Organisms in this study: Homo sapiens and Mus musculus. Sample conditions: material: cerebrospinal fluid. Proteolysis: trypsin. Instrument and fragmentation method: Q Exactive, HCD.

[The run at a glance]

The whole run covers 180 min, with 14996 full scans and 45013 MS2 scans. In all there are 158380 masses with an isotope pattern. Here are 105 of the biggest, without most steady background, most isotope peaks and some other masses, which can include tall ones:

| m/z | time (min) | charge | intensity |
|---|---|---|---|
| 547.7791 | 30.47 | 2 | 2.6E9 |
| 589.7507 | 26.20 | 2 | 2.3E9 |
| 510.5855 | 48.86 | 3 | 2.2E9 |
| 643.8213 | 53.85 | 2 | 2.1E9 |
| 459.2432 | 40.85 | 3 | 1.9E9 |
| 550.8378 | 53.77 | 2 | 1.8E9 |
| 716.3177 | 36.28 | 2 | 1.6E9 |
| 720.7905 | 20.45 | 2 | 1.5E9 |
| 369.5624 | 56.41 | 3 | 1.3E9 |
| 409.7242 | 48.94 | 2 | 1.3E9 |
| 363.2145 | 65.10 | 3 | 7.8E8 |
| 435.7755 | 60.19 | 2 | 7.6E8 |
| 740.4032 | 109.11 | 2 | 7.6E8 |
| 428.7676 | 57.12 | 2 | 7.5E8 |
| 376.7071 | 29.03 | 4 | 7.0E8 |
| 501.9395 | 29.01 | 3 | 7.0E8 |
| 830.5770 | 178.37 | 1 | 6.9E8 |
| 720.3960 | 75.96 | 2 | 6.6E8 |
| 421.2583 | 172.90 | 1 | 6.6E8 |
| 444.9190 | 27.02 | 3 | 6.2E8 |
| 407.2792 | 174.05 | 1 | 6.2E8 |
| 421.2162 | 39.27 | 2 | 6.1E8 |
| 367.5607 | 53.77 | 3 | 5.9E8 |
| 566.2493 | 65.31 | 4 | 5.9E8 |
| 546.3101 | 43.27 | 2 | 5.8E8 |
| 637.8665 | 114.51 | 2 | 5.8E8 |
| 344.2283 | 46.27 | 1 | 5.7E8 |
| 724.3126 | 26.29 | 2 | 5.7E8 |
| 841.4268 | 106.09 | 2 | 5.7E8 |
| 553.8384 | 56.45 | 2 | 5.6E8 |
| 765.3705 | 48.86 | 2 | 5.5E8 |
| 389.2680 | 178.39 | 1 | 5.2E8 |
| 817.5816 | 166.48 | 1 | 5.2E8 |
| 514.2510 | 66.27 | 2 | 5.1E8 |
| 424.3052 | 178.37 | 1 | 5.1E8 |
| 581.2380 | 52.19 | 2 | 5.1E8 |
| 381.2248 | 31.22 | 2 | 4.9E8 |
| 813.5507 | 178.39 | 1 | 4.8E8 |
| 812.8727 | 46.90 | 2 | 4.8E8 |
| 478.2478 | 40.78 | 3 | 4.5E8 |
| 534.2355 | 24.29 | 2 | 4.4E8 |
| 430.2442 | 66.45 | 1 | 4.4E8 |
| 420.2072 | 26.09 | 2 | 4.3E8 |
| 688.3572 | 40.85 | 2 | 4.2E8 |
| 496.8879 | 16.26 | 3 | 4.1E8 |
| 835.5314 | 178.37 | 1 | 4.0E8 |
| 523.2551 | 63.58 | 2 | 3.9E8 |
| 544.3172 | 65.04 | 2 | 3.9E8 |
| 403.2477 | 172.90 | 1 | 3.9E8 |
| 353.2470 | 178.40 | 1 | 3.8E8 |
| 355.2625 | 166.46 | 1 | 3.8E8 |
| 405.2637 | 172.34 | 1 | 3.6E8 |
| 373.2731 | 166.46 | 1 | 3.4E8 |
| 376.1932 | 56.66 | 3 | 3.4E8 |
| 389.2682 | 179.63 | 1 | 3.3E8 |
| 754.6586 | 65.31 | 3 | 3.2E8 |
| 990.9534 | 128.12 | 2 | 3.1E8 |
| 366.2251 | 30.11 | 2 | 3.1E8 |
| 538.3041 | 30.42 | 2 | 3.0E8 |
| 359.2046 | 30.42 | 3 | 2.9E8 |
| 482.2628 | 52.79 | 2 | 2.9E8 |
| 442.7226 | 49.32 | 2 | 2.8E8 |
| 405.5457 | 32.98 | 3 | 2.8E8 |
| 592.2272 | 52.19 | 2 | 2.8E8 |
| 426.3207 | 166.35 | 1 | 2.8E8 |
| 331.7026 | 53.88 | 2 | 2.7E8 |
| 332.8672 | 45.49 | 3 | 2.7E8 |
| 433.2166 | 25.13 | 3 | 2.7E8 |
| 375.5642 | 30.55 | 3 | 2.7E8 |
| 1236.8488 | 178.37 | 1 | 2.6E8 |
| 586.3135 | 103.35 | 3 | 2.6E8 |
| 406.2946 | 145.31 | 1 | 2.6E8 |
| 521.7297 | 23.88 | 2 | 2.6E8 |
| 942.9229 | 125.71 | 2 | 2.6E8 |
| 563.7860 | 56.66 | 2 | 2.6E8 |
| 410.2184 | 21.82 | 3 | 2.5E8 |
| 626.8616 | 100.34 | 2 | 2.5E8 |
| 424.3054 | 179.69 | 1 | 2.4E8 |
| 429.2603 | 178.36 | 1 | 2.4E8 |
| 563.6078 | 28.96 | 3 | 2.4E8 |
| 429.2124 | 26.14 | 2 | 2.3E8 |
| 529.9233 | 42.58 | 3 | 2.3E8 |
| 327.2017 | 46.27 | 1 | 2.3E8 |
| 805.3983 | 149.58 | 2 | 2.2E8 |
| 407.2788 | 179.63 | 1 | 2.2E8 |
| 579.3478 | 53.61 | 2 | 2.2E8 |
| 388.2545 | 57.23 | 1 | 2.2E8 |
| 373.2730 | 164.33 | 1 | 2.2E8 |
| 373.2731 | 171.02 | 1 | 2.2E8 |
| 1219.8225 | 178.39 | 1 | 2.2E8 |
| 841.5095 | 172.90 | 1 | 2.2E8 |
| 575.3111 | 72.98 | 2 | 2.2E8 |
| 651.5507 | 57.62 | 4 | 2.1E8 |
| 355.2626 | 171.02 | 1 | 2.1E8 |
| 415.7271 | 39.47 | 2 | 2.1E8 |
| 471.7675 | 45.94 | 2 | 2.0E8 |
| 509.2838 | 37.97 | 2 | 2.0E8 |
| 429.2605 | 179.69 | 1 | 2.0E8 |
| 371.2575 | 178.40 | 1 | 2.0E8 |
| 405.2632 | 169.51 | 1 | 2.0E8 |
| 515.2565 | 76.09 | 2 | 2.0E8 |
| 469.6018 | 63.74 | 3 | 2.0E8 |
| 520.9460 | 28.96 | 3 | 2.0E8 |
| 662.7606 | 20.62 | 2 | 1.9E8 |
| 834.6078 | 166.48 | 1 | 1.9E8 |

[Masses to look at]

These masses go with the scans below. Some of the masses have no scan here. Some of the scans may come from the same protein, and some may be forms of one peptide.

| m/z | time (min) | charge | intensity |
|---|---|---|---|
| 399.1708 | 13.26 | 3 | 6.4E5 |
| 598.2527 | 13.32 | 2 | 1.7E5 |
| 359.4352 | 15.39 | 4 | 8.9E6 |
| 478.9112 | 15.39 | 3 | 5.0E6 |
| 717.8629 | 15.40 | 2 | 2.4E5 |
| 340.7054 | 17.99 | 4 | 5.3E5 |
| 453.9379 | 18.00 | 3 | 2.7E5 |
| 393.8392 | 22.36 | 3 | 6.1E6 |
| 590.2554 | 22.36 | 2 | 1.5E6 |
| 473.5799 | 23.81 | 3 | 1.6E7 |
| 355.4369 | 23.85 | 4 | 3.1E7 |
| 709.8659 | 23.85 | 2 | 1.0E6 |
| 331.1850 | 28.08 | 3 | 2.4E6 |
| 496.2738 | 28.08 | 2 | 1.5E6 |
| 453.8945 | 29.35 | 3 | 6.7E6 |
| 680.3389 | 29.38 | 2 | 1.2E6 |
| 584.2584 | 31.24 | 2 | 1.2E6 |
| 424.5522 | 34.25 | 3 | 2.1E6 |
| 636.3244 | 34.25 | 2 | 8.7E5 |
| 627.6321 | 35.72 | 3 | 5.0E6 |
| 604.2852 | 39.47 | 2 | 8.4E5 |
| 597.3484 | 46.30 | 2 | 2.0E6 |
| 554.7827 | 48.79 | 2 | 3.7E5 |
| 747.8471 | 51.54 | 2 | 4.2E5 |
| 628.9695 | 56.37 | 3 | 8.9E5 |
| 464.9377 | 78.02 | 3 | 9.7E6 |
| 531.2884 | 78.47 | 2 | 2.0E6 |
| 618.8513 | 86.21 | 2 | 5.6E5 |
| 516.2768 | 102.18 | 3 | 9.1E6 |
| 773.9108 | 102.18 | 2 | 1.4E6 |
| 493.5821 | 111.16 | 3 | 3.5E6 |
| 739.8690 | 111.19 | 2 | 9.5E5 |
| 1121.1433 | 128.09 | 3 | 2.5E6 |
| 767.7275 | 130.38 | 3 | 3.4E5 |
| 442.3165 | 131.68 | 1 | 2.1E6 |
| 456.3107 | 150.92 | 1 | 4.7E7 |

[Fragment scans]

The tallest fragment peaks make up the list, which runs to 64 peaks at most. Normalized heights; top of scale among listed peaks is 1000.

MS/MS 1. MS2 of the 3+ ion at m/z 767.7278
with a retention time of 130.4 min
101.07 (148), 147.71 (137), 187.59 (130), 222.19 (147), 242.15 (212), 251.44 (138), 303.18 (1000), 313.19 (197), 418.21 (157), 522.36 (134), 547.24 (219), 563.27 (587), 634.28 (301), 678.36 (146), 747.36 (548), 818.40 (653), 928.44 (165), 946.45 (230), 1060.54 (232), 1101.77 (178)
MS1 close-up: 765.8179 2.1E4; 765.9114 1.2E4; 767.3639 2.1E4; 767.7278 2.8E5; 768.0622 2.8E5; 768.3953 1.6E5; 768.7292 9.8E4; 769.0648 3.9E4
Proposed peptide: IALMGHSFGGATVLQALSEDQR - fairly confident
Protein: Platelet-activating factor acetylhydrolase (Pla2g7, Q60963)
Interpreted peaks:
ion	m/z
y(2)	303.18
y(7)	818.40
b(12)-H2O++	563.27
y(6)	747.36
y(5)	634.28
y(8)	946.45
y(4)	547.24
int. LQ	242.15
int. LQA	313.19
y(8)-H2O	928.44
y(3)	418.21
imm(Q)	101.07
b(14)++	678.36

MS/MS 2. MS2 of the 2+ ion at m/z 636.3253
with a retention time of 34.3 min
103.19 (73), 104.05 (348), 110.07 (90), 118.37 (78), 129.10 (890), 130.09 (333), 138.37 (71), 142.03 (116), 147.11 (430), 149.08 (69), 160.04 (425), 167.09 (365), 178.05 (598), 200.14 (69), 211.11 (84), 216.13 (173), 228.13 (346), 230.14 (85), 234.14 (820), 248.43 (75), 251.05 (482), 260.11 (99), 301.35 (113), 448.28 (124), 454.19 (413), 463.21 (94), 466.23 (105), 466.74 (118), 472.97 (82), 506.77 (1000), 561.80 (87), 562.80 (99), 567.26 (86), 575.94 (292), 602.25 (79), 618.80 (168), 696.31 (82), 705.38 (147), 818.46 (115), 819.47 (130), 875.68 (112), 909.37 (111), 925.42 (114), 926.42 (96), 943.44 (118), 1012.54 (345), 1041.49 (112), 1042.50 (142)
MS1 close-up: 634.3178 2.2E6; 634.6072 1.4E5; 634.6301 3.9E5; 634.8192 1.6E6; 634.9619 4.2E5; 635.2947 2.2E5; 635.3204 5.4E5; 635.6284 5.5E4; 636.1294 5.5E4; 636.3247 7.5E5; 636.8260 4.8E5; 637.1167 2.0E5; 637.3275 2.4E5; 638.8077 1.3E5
Proposed peptide: MQH[Carbamidomethyl]LEQTLSK - fairly confident
Protein: Alpha-1-antitrypsin 1-1 (Serpina1a, P07758) (or a close relative)
Interpreted peaks:
ion	m/z
y(8)++	506.77
y(1)-H2O	129.10
y(2)	234.14
y(1)	147.11
b(3)	454.19
imm(M)	104.05
y(8)	1012.54
y(1)-NH3	130.09
y(2)-H2O	216.13
y(6)	705.38
y(4)	448.28
y(7)	818.46
b(7)	925.42
b(2)	260.11
b(7)++	463.21
imm(H)	110.07
y(9)-H2O++	561.80
b(4)	567.26
b(5)	696.31

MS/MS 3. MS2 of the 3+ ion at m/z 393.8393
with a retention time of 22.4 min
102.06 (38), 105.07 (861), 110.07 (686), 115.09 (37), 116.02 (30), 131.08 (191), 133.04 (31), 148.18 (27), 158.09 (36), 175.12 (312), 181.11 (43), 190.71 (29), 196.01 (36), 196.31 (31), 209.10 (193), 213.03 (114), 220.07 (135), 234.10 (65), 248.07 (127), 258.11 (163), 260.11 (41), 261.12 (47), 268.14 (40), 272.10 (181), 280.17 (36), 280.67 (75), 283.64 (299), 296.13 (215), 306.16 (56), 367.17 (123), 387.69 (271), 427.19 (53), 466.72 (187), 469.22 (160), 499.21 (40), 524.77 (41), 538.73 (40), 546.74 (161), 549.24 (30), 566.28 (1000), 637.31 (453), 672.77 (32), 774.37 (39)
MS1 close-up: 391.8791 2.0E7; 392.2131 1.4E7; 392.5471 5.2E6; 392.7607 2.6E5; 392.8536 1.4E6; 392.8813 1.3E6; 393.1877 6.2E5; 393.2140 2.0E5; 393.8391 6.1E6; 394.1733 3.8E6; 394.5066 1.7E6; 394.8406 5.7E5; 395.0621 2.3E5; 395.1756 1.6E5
Proposed peptide: SC[Carbamidomethyl]GTHAPYMR - confident
Protein: Autotaxin (Enpp2, Q9R1E6)
Interpreted peaks:
ion	m/z
y(4)	566.28
imm(H)	110.07
y(5)	637.31
y(1)	175.12
y(4)++	283.64
y(6)++	387.69
int. GTH	296.13
int. HA	209.10
y(8)++	466.72
b(5)++	272.10
y(9)++	546.74
y(3)	469.22
a(2)	220.07
b(2)	248.07
int. GTHA	367.17
y(2)	306.16
int. PY	261.12
int. HA-CO	181.11
y(6)	774.37
y(1)-NH3	158.09
imm(C(cam))	133.04
y(4)-NH3	549.24

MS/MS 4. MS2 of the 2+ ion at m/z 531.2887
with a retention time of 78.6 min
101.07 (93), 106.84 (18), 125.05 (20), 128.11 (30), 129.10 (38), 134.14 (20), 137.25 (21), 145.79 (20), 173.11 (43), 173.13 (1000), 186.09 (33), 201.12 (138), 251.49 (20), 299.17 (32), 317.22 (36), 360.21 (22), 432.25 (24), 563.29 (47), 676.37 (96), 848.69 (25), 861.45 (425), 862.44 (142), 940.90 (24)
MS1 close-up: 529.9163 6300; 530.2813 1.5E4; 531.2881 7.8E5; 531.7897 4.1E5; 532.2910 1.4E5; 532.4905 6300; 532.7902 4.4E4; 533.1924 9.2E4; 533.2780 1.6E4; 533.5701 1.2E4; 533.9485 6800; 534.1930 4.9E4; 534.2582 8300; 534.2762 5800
Proposed peptide: TVGQLMDGLK - confident
Protein: Autotaxin (Enpp2, Q9R1E6)
Interpreted peaks:
ion	m/z
a(2)	173.13
y(8)	861.45
b(2)	201.12
y(6)	676.37
imm(Q)	101.07
y(5)	563.29
y(1)-H2O	129.10
y(3)	317.22
int. GQ	186.09
int. GQL	299.17
y(4)	432.25

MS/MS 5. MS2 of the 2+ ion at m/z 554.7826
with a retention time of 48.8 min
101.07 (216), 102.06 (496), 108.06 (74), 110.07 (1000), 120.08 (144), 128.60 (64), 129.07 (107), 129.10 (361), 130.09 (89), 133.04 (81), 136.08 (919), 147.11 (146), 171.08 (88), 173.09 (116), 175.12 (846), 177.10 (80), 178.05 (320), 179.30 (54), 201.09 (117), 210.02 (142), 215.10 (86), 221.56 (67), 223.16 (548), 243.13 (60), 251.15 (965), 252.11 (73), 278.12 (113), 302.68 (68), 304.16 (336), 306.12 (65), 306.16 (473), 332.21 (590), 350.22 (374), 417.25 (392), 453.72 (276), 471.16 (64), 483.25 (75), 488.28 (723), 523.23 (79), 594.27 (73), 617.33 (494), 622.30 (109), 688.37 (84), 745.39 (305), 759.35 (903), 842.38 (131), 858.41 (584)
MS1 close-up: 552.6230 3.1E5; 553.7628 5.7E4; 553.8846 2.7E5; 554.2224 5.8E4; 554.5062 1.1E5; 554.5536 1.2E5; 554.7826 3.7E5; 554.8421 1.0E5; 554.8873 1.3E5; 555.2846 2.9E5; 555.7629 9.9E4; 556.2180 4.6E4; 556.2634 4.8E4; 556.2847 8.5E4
Proposed peptide: HLVPSPGDMR - fairly confident
Protein: Apolipoprotein N (Apon, G3X9D6)
Interpreted peaks:
ion	m/z
imm(H)	110.07
b(2)	251.15
y(7)	759.35
y(1)	175.12
b(3)-H2O	332.21
y(8)	858.41
a(2)	223.16
y(2)	306.16
b(3)	350.22
b(7)	688.37

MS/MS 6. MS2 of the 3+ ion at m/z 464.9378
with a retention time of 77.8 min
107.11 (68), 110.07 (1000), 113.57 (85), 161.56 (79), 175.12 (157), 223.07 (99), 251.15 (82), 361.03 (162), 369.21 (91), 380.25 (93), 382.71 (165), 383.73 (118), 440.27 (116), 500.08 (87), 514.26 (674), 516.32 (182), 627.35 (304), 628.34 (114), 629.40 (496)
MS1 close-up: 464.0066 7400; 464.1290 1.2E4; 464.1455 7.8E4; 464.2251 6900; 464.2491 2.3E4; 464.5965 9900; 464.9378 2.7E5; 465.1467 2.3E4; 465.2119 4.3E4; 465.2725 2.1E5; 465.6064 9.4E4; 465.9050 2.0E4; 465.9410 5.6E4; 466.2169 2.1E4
Proposed peptide: RIEDIHLLVER - tentative or RIEDLHLLVER - tentative
Protein: Autotaxin (Enpp2, Q9R1E6)
Interpreted peaks, assuming the first:
ion	m/z
imm(H)	110.07
b(4)	514.26
y(5)	629.40
b(5)	627.35
y(4)	516.32
b(6)++	382.71
y(1)	175.12
y(6)++	383.73
y(7)++	440.27
int. IH	251.15

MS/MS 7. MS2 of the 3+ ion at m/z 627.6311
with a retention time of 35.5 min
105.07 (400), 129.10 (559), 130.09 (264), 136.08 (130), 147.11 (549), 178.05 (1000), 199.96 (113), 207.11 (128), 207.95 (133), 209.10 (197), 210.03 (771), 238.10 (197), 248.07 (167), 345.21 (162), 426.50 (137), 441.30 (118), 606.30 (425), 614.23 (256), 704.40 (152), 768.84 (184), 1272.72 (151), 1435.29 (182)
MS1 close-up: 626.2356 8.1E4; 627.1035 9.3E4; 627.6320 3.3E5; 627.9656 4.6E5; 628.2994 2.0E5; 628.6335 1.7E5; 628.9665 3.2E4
Proposed peptide: SC[Carbamidomethyl]GTHAPYM[Oxidation]RPVYPTK - leaning
Protein: Autotaxin (Enpp2, Q9R1E6), if the peptide is right
Interpreted peaks:
ion	m/z
y(1)-H2O	129.10
y(1)	147.11
parent-CH4SO+++	606.30
y(1)-NH3	130.09
b(6)	614.23
b(13)++	768.84
b(2)	248.07
y(3)	345.21
y(6)	704.40
imm(Y)	136.08

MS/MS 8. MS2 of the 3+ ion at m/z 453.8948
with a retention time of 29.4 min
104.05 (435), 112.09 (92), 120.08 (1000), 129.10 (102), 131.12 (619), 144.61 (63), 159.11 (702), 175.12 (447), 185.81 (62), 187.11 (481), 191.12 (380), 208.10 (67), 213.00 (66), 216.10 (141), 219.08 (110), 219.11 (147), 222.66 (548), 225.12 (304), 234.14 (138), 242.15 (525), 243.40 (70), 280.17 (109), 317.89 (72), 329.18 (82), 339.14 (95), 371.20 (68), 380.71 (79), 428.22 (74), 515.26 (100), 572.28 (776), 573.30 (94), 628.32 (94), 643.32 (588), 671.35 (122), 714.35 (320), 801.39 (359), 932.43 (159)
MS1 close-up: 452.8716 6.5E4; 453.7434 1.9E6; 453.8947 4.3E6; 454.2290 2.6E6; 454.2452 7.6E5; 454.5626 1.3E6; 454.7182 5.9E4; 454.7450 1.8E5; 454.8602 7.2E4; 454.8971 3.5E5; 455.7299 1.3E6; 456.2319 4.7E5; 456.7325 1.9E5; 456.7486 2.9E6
Proposed peptide: LQSVMSAAGSGHSK - confident
Protein: Platelet-activating factor acetylhydrolase (Pla2g7, Q60963)
Interpreted peaks:
ion	m/z
y(6)	572.28
int. SV-CO	159.11
y(7)	643.32
b(2)	242.15
int. SV	187.11
imm(M)	104.05
y(9)	801.39
y(8)	714.35
b(2)-NH3	225.12
y(10)	932.43
int. QS	216.10
y(2)	234.14
int. MS	219.08
y(1)-H2O	129.10
y(5)	515.26
int. GSGH	339.14
b(6)-H2O	628.32
b(3)	329.18
y(4)	428.22
y(3)	371.20

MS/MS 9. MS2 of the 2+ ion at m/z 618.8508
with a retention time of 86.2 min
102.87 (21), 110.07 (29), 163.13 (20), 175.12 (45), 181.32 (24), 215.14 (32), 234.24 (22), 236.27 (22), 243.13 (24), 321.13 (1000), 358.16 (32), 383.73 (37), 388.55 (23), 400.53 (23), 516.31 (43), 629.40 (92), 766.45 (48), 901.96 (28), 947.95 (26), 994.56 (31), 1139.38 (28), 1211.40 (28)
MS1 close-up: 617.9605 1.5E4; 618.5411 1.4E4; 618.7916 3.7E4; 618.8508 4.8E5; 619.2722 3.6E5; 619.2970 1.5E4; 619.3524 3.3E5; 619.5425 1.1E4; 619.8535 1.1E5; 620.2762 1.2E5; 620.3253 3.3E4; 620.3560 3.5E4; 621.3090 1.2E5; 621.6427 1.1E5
Proposed peptide: IEDIHLLVER - tentative or IEDLHLLVER - tentative
Protein: Autotaxin (Enpp2, Q9R1E6)
Interpreted peaks, assuming the first:
ion	m/z
y(5)	629.40
y(6)	766.45
y(1)	175.12
y(4)	516.31
y(6)++	383.73
a(2)	215.14
b(3)	358.16
y(8)	994.56
imm(H)	110.07
b(2)	243.13

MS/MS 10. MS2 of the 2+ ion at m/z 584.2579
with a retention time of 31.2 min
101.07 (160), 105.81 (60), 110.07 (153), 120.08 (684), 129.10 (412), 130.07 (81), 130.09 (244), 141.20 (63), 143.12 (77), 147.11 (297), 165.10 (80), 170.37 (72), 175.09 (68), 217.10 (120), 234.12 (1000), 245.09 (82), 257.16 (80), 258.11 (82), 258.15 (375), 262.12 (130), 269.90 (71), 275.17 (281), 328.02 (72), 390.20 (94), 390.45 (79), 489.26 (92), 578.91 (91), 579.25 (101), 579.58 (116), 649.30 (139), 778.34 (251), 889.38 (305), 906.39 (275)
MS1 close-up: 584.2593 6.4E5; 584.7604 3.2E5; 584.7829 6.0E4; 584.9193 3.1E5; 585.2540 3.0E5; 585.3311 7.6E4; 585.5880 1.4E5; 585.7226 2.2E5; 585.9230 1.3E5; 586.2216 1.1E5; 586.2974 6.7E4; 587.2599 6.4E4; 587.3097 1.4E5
Proposed peptide: NFQEC[Carbamidomethyl]VDQK - confident
Protein: Repulsive guidance molecule A (RGMA, Q96B86, Homo sapiens)
Interpreted peaks:
ion	m/z
a(2)	234.12
imm(F)	120.08
y(1)-H2O	129.10
y(2)-NH3	258.15
y(7)-NH3	889.38
y(1)	147.11
y(2)	275.17
y(7)	906.39
y(6)	778.34
y(1)-NH3	130.09
imm(Q)	101.07
y(5)	649.30
b(2)	262.12
y(3)	390.20
y(4)	489.26
b(2)-NH3	245.09
int. QE	258.11
y(2)-H2O	257.16

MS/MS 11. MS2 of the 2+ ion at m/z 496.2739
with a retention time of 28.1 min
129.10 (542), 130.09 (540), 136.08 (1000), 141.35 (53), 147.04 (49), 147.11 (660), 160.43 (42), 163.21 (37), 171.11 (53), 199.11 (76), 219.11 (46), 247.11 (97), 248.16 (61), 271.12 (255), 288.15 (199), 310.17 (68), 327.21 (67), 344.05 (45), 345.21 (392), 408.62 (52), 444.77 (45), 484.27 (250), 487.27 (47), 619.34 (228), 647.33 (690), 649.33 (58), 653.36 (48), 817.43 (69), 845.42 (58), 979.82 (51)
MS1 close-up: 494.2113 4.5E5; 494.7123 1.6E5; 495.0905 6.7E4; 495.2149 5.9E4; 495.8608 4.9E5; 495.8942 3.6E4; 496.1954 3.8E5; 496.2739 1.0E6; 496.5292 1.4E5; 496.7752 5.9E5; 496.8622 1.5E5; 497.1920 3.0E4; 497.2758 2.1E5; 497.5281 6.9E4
Proposed peptide: MRPVYPTK - confident
Protein: Autotaxin (Enpp2, Q9R1E6) (or a close relative)
Interpreted peaks:
ion	m/z
imm(Y)	136.08
b(5)	647.33
y(1)	147.11
y(1)-H2O	129.10
y(1)-NH3	130.09
y(3)	345.21
b(2)-NH3	271.12
b(4)	484.27
a(5)	619.34
b(2)	288.15
int. PT	199.11
y(3)-H2O	327.21
y(2)	248.16
int. PT-CO	171.11
parent-H2O++	487.27

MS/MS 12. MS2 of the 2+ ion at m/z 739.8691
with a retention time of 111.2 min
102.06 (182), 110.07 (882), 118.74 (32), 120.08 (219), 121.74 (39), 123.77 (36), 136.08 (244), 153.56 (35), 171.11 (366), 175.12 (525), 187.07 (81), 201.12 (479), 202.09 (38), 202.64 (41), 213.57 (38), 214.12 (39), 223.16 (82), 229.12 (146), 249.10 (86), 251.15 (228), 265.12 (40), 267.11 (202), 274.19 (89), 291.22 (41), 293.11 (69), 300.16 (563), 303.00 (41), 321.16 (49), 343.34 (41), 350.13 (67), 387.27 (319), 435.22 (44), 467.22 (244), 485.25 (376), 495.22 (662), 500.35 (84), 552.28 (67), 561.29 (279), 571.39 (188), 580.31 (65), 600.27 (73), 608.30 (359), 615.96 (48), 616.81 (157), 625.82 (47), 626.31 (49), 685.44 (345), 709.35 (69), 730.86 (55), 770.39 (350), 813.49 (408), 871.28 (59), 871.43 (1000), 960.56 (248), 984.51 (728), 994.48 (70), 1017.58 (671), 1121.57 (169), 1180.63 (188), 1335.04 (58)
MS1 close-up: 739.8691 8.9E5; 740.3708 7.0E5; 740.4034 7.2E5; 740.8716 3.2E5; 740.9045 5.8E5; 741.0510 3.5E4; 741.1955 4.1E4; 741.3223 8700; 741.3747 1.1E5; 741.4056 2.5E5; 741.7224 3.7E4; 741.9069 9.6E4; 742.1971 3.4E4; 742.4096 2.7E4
Proposed peptide: DIEHLTGLDFYR - confident
Protein: Autotaxin (Enpp2, Q9R1E6)
Interpreted peaks:
ion	m/z
y(7)	871.43
imm(H)	110.07
y(8)	984.51
b(4)	495.22
y(1)	175.12
a(2)	201.12
y(3)	485.25
b(5)	608.30
y(6)	770.39
y(9)++	561.29
a(4)	467.22
imm(Y)	136.08
int. HL	251.15
imm(F)	120.08
int. EH	267.11
imm(E)	102.06
y(9)	1121.57
y(10)-H2O++	616.81
b(2)	229.12
int. EH-H2O	249.10
int. HL-CO	223.16
y(4)	600.27
b(9)	994.48
b(6)	709.35
y(9)-H2O++	552.28
a(5)	580.31
parent-H2O++	730.86
y(10)++ 13C	626.31
y(2)-NH3	321.16
y(10)++	625.82
Another precursor seems to contribute: LGEYGFQNAILVR/2 at m/z 740.40, with b(2) 171.11, y(2) 274.19, b(3) 300.16, y(3) 387.27, y(4) 500.35, y(5) 571.39, y(6) 685.44, y(7) 813.49, y(8) 960.56, y(9) 1017.58

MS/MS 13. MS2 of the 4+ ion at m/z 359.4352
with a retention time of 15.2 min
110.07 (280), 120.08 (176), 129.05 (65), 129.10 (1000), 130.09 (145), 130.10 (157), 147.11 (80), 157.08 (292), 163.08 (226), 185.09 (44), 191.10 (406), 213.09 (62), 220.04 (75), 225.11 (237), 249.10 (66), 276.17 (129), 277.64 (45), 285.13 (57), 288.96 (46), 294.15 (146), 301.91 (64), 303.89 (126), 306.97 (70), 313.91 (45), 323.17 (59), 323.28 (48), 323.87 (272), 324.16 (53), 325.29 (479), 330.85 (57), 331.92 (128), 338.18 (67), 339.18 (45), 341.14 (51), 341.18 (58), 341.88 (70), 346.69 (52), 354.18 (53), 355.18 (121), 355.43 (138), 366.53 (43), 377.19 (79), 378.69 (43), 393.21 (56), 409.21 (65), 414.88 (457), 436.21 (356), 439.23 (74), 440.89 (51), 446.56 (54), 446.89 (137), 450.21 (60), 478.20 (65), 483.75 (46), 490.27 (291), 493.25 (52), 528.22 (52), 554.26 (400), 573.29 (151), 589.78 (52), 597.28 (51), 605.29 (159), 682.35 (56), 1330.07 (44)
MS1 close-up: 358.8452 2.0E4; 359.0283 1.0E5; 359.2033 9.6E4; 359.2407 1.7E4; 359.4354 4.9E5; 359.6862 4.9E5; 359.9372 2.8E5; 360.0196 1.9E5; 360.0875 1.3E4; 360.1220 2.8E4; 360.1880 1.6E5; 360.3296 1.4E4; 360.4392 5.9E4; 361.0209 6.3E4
Proposed peptide: KPDQHFKPYM[Oxidation]K - confident
Protein: Autotaxin (Enpp2, Q9R1E6)
Interpreted peaks:
ion	m/z
y(1)-H2O	129.10
y(4)	554.26
y(10)+++	436.21
y(4)-CH4SO	490.27
imm(H)	110.07
imm(F)	120.08
y(9)++	605.29
y(9)-CH4SO++	573.29
y(2)	294.15
y(1)-NH3	130.09
parent-NH3++++ 13C	355.43
parent-NH3++++	355.18
y(1)	147.11
b(6)++	377.19
int. PDQH	478.20
b(3)-H2O	323.17
b(3)	341.18
y(3)-CH4SO	393.21
y(5)	682.35
b(3)-NH3	324.16
int. DQHF	528.22
int. PDQ	341.14
y(7)++	483.75
y(4)++	277.64

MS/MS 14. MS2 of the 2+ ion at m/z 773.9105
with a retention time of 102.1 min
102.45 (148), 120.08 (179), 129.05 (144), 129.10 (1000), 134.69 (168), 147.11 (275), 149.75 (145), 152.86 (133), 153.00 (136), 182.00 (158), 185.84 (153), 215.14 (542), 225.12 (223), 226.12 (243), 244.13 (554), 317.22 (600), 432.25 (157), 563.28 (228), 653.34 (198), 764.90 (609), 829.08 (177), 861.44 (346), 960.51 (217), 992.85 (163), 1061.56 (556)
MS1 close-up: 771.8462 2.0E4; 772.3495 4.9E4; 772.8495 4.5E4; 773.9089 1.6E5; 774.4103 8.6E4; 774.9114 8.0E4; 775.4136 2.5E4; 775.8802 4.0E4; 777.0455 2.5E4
Relative to scan 4, this peptide measures about 485.24 Da heavier. Recurring here: that scan's y(3), y(4), y(5) and y(8).
Proposed peptide: EIDKTVGQLMDGLK - confident
Protein: Autotaxin (Enpp2, Q9R1E6)
Interpreted peaks:
ion	m/z
y(1)-H2O	129.10
parent-H2O++	764.90
y(3)	317.22
y(10)	1061.56
int. DK	244.13
a(2)	215.14
y(8)	861.44
y(1)	147.11
y(5)	563.28
b(2)-H2O	225.12
y(9)	960.51
y(4)	432.25

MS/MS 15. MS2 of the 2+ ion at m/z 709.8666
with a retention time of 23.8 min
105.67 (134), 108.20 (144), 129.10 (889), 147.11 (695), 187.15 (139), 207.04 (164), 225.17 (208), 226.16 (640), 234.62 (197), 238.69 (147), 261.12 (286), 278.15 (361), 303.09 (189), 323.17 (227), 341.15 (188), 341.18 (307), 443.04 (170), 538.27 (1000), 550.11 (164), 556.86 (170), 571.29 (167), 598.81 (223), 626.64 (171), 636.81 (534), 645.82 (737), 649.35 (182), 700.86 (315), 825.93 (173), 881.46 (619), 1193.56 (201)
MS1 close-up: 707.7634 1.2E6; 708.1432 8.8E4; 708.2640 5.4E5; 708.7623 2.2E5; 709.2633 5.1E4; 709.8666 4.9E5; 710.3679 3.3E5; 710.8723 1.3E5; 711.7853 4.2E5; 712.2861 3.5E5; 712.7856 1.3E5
Compared with scan 13, this peptide measures about 15.99 Da lighter. Shared peaks include that scan's b(3) and y(1). Moved by the same mass: that scan's y(2) to 278.15, y(4) to 538.27.
Proposed peptide: KPDQHFKPYMK - confident
Protein: Autotaxin (Enpp2, Q9R1E6)
Interpreted peaks:
ion	m/z
y(4)	538.27
y(1)-H2O	129.10
y(10)++	645.82
y(1)	147.11
b(2)	226.16
b(7)	881.46
b(10)++	636.81
y(2)	278.15
parent-H2O++	700.86
b(3)	341.18
y(2)-NH3	261.12
b(3)-H2O	323.17
int. PDQ	341.15
b(9)++	571.29

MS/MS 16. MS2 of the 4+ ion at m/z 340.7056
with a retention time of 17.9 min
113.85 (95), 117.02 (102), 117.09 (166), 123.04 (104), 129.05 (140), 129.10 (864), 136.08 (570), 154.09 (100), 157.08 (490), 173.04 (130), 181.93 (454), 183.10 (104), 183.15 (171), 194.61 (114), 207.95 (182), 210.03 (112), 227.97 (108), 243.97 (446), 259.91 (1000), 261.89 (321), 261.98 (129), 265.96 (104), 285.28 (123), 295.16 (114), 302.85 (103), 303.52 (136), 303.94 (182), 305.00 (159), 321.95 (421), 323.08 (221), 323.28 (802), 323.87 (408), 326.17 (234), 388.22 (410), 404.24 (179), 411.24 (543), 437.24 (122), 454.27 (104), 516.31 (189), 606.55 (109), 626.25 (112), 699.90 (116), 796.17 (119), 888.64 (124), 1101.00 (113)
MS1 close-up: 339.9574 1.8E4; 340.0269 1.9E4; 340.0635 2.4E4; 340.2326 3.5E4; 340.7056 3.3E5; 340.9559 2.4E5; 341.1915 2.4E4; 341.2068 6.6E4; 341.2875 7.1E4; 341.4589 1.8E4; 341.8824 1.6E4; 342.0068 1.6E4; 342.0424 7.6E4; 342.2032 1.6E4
Proposed peptide: KPLDVYKKPSGK - fairly confident
Protein: Autotaxin (Enpp2, Q9R1E6)
Interpreted peaks:
ion	m/z
y(1)-H2O	129.10
imm(Y)	136.08
y(11)+++	411.24
y(4)	388.22
int. PLD	326.17
y(5)	516.31
y(7)++	404.24
b(4)-NH3	437.24
y(4)++	194.61
b(4)	454.27
y(8)+++	302.85

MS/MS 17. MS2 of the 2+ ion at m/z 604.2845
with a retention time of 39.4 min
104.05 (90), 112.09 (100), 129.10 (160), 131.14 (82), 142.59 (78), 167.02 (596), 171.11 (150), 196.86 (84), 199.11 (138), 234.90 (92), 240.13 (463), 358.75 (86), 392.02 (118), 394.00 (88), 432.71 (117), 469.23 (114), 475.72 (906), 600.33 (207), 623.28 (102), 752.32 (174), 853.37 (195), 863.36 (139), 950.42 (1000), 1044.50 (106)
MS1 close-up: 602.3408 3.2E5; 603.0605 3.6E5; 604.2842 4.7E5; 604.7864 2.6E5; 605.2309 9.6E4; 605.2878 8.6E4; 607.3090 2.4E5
Proposed peptide: GTVPTEMSTER - fairly confident
Protein: Apolipoprotein B-100 (Apob, E9Q414)
Interpreted peaks:
ion	m/z
y(8)	950.42
y(8)++	475.72
b(3)-H2O	240.13
y(7)	853.37
y(6)	752.32
int. PT-CO	171.11
int. PT	199.11
y(5)	623.28
imm(R-NH3)	112.09
imm(M)	104.05

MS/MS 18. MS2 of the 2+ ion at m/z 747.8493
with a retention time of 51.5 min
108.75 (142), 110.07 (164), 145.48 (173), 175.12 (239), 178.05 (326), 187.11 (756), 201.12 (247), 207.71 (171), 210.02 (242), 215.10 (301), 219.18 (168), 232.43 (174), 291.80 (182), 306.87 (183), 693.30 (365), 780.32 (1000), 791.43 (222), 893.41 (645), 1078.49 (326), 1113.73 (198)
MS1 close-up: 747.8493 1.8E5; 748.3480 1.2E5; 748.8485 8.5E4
Proposed peptide: DVTTGQLSGESNMR - fairly confident
Protein: Apolipoprotein B-100 (Apob, E9Q414)
Interpreted peaks:
ion	m/z
y(7)	780.32
a(2)	187.11
y(8)	893.41
y(6)	693.30
y(10)	1078.49
b(2)	215.10
int. VT	201.12
y(1)	175.12

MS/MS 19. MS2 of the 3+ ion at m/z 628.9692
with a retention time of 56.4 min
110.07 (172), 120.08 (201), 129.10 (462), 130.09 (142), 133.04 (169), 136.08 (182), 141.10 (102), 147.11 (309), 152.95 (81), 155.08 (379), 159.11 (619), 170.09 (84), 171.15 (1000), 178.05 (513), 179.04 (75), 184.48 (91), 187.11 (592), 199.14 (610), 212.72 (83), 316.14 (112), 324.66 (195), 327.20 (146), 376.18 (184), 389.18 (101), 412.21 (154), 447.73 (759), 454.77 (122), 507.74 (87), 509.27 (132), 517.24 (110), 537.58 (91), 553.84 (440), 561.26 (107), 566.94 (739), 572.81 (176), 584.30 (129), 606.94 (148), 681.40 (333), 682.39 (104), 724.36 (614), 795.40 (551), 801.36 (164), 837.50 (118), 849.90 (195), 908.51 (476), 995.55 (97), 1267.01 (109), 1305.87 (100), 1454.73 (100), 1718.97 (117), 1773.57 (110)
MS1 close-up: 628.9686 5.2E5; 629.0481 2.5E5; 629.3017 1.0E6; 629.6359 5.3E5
Proposed peptide: VSPGFSQNC[Carbamidomethyl]LAYK[Carbamidomethyl]NDK - tentative
Protein: Autotaxin (Enpp2, Q9R1E6), if the peptide is right
Interpreted peaks:
ion	m/z
y(14)+++	566.94
a(2)	159.11
y(5)	724.36
b(2)	187.11
y(6)	795.40
y(1)-H2O	129.10
y(1)	147.11
imm(F)	120.08
y(14)++	849.90
y(3)	376.18
imm(Y)	136.08
imm(C(cam))	133.04
y(1)-NH3	130.09
int. PGFSQ	517.24
int. SPGF	389.18

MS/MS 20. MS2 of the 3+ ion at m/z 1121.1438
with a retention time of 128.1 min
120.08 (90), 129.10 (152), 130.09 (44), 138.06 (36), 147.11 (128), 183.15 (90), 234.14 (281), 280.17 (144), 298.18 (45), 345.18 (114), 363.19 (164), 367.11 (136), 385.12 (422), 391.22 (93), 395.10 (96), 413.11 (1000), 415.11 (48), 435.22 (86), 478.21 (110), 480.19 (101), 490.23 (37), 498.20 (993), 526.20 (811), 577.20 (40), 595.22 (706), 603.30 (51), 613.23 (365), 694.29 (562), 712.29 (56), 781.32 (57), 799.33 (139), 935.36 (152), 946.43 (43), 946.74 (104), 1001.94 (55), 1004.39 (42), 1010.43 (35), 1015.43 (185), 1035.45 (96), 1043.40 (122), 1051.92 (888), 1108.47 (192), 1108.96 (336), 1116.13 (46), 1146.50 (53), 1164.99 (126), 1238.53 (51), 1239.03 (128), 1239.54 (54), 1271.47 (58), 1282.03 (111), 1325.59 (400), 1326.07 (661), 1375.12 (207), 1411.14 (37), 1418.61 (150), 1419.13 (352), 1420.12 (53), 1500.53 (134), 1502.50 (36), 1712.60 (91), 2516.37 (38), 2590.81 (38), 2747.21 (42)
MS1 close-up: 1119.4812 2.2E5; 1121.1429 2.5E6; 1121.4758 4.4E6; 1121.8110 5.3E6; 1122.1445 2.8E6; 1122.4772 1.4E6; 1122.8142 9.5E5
Proposed peptide: C[Pyro-carbamidomethyl]DGPLSVSSFILPHRPDNDESC[Carbamidomethyl]NSSEDESK - leaning
Protein: Autotaxin (Enpp2, Q9R1E6), if the peptide is right
Interpreted peaks:
ion	m/z
b(4)	413.11
a(5)	498.20
y(18)++	1051.92
b(5)	526.20
b(6)-H2O	595.22
b(24)-NH3++	1326.07
y(6)	694.29
a(4)	385.12
y(23)++	1325.59
b(6)	613.23
y(19)++ 13C	1108.96
y(2)	234.14
y(24)++	1375.12
y(19)++	1108.47
b(10)-H2O	1015.43
y(3)	363.19
y(1)-H2O	129.10
y(25)++	1418.61
int. PLS-H2O	280.17
b(8)	799.33
y(13)	1500.53
y(1)	147.11
y(21)++ 13C	1239.03
y(20)++	1164.99
y(18)-NH3++	1043.40
y(3)-H2O	345.18
y(22)++	1282.03
y(4)	478.21
b(4)-H2O	395.10
int. PHR	391.22
y(15)	1712.60
imm(F)	120.08
int. SSFI	435.22
y(11)	1271.47
y(7)	781.32
b(7)	712.29
b(11)	1146.50
int. PHRPD	603.30
y(21)++	1238.53
int. PLS	298.18
y(1)-NH3	130.09

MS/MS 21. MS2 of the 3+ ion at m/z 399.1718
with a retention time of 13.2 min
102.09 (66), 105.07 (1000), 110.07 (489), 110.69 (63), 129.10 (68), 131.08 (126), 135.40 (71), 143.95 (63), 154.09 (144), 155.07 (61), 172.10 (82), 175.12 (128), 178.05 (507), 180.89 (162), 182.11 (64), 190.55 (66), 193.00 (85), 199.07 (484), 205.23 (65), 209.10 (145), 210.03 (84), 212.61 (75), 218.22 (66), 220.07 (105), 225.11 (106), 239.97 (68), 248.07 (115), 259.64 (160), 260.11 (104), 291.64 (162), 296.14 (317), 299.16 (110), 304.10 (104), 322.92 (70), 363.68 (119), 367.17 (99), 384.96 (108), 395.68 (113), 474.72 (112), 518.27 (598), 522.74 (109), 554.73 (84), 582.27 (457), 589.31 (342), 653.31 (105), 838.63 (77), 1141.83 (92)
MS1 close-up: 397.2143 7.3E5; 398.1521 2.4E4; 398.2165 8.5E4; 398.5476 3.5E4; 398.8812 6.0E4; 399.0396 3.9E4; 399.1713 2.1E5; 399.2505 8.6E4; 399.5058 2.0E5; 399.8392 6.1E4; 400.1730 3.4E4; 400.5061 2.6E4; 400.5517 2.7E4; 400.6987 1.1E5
Relative to scan 3, the neutral mass is about 16.00 Da heavier. Shared peaks include scan 3's b(2) and y(1). Shifted by that mass, divided by the ion's charge: that scan's y(4) to 582.27, y(4)++ to 291.64, y(5) to 653.31, y(6)++ to 395.68, y(8)++ to 474.72.
Proposed peptide: SC[Carbamidomethyl]GTHAPYM[Oxidation]R - fairly confident
Protein: Autotaxin (Enpp2, Q9R1E6)
Interpreted peaks:
ion	m/z
y(4)-CH4SO	518.27
imm(H)	110.07
y(4)	582.27
y(5)-CH4SO	589.31
int. GTH	296.14
y(4)++	291.64
y(4)-CH4SO++	259.64
y(1)	175.12
y(6)-CH4SO++	363.68
b(2)	248.07
y(6)++	395.68
y(8)++	474.72
y(9)-CH4SO++	522.74
a(2)	220.07
y(5)	653.31
int. GTHA	367.17
y(9)++	554.73

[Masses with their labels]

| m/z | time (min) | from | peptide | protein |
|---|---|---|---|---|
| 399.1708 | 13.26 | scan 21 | SC[Carbamidomethyl]GTHAPYM[Oxidation]R | Enpp2 |
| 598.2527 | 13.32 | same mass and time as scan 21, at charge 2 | SC[Carbamidomethyl]GTHAPYM[Oxidation]R | Enpp2 |
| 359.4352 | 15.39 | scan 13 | KPDQHFKPYM[Oxidation]K | Enpp2 |
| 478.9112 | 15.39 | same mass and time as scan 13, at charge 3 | KPDQHFKPYM[Oxidation]K | Enpp2 |
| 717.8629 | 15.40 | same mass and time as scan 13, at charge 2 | KPDQHFKPYM[Oxidation]K | Enpp2 |
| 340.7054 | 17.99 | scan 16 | KPLDVYKKPSGK | Enpp2 |
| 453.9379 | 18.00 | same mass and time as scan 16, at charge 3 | KPLDVYKKPSGK | Enpp2 |
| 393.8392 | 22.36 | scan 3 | SC[Carbamidomethyl]GTHAPYMR | Enpp2 |
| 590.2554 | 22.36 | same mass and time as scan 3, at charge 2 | SC[Carbamidomethyl]GTHAPYMR | Enpp2 |
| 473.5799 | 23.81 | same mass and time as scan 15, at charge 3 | KPDQHFKPYMK | Enpp2 |
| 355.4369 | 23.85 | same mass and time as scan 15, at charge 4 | KPDQHFKPYMK | Enpp2 |
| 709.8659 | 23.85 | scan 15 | KPDQHFKPYMK | Enpp2 |
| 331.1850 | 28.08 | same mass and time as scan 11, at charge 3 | MRPVYPTK | Enpp2 (or a close relative) |
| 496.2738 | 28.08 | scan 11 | MRPVYPTK | Enpp2 (or a close relative) |
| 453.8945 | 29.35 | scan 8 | LQSVMSAAGSGHSK | Pla2g7 |
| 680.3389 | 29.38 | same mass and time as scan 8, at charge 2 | LQSVMSAAGSGHSK | Pla2g7 |
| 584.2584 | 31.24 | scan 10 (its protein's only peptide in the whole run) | NFQEC[Carbamidomethyl]VDQK | RGMA (rests on one peptide) |
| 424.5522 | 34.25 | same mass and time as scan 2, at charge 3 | MQH[Carbamidomethyl]LEQTLSK | Serpina1a (or a close relative) |
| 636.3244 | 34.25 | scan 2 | MQH[Carbamidomethyl]LEQTLSK | Serpina1a (or a close relative) |
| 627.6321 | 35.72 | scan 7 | SC[Carbamidomethyl]GTHAPYM[Oxidation]RPVYPTK (uncertain) | Enpp2, if the peptide is right |
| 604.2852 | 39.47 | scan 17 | GTVPTEMSTER | Apob |
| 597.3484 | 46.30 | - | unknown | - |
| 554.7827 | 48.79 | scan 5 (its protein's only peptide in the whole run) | HLVPSPGDMR | Apon (rests on one peptide) |
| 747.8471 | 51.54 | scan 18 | DVTTGQLSGESNMR | Apob |
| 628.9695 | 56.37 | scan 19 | VSPGFSQNC[Carbamidomethyl]LAYK[Carbamidomethyl]NDK (only a guess) | Enpp2, if the peptide is right |
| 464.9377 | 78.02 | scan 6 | RIEDIHLLVER (I or L uncertain) | Enpp2 |
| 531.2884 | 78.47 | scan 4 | TVGQLMDGLK | Enpp2 |
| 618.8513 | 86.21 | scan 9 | IEDIHLLVER (I or L uncertain) | Enpp2 |
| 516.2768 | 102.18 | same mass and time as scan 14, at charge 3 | EIDKTVGQLMDGLK | Enpp2 |
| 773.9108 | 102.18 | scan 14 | EIDKTVGQLMDGLK | Enpp2 |
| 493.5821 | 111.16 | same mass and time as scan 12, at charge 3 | DIEHLTGLDFYR | Enpp2 |
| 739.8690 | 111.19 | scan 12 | DIEHLTGLDFYR | Enpp2 |
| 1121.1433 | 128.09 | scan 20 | C[Pyro-carbamidomethyl]DGPLSVSSFILPHRPDNDESC[Carbamidomethyl]NSSEDESK (uncertain) | Enpp2, if the peptide is right |
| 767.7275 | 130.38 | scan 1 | IALMGHSFGGATVLQALSEDQR | Pla2g7 |
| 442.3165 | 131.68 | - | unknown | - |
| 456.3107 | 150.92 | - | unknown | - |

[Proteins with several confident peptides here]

- Scans 1 and 8: 2 peptides of Platelet-activating factor acetylhydrolase (Pla2g7, Q60963). These scans cover residues 41-54 and 266-287 of its 440 residues.
- Scans 3, 4, 6, 9, 11, 12, 13, 14, 15, 16 and 21: 9 peptides of Autotaxin (Enpp2, Q9R1E6). These scans cover residues 193-208, 330-343, 415-425, 439-449, 456-467 and 828-839 of its 862 residues. 1 of the peptides could also come from a close relative. Scans 7, 19 and 20 may belong here too.
- Scans 17 and 18: 2 peptides of Apolipoprotein B-100 (Apob, E9Q414). These scans cover residues 197-207 and 1508-1521 of its 4505 residues.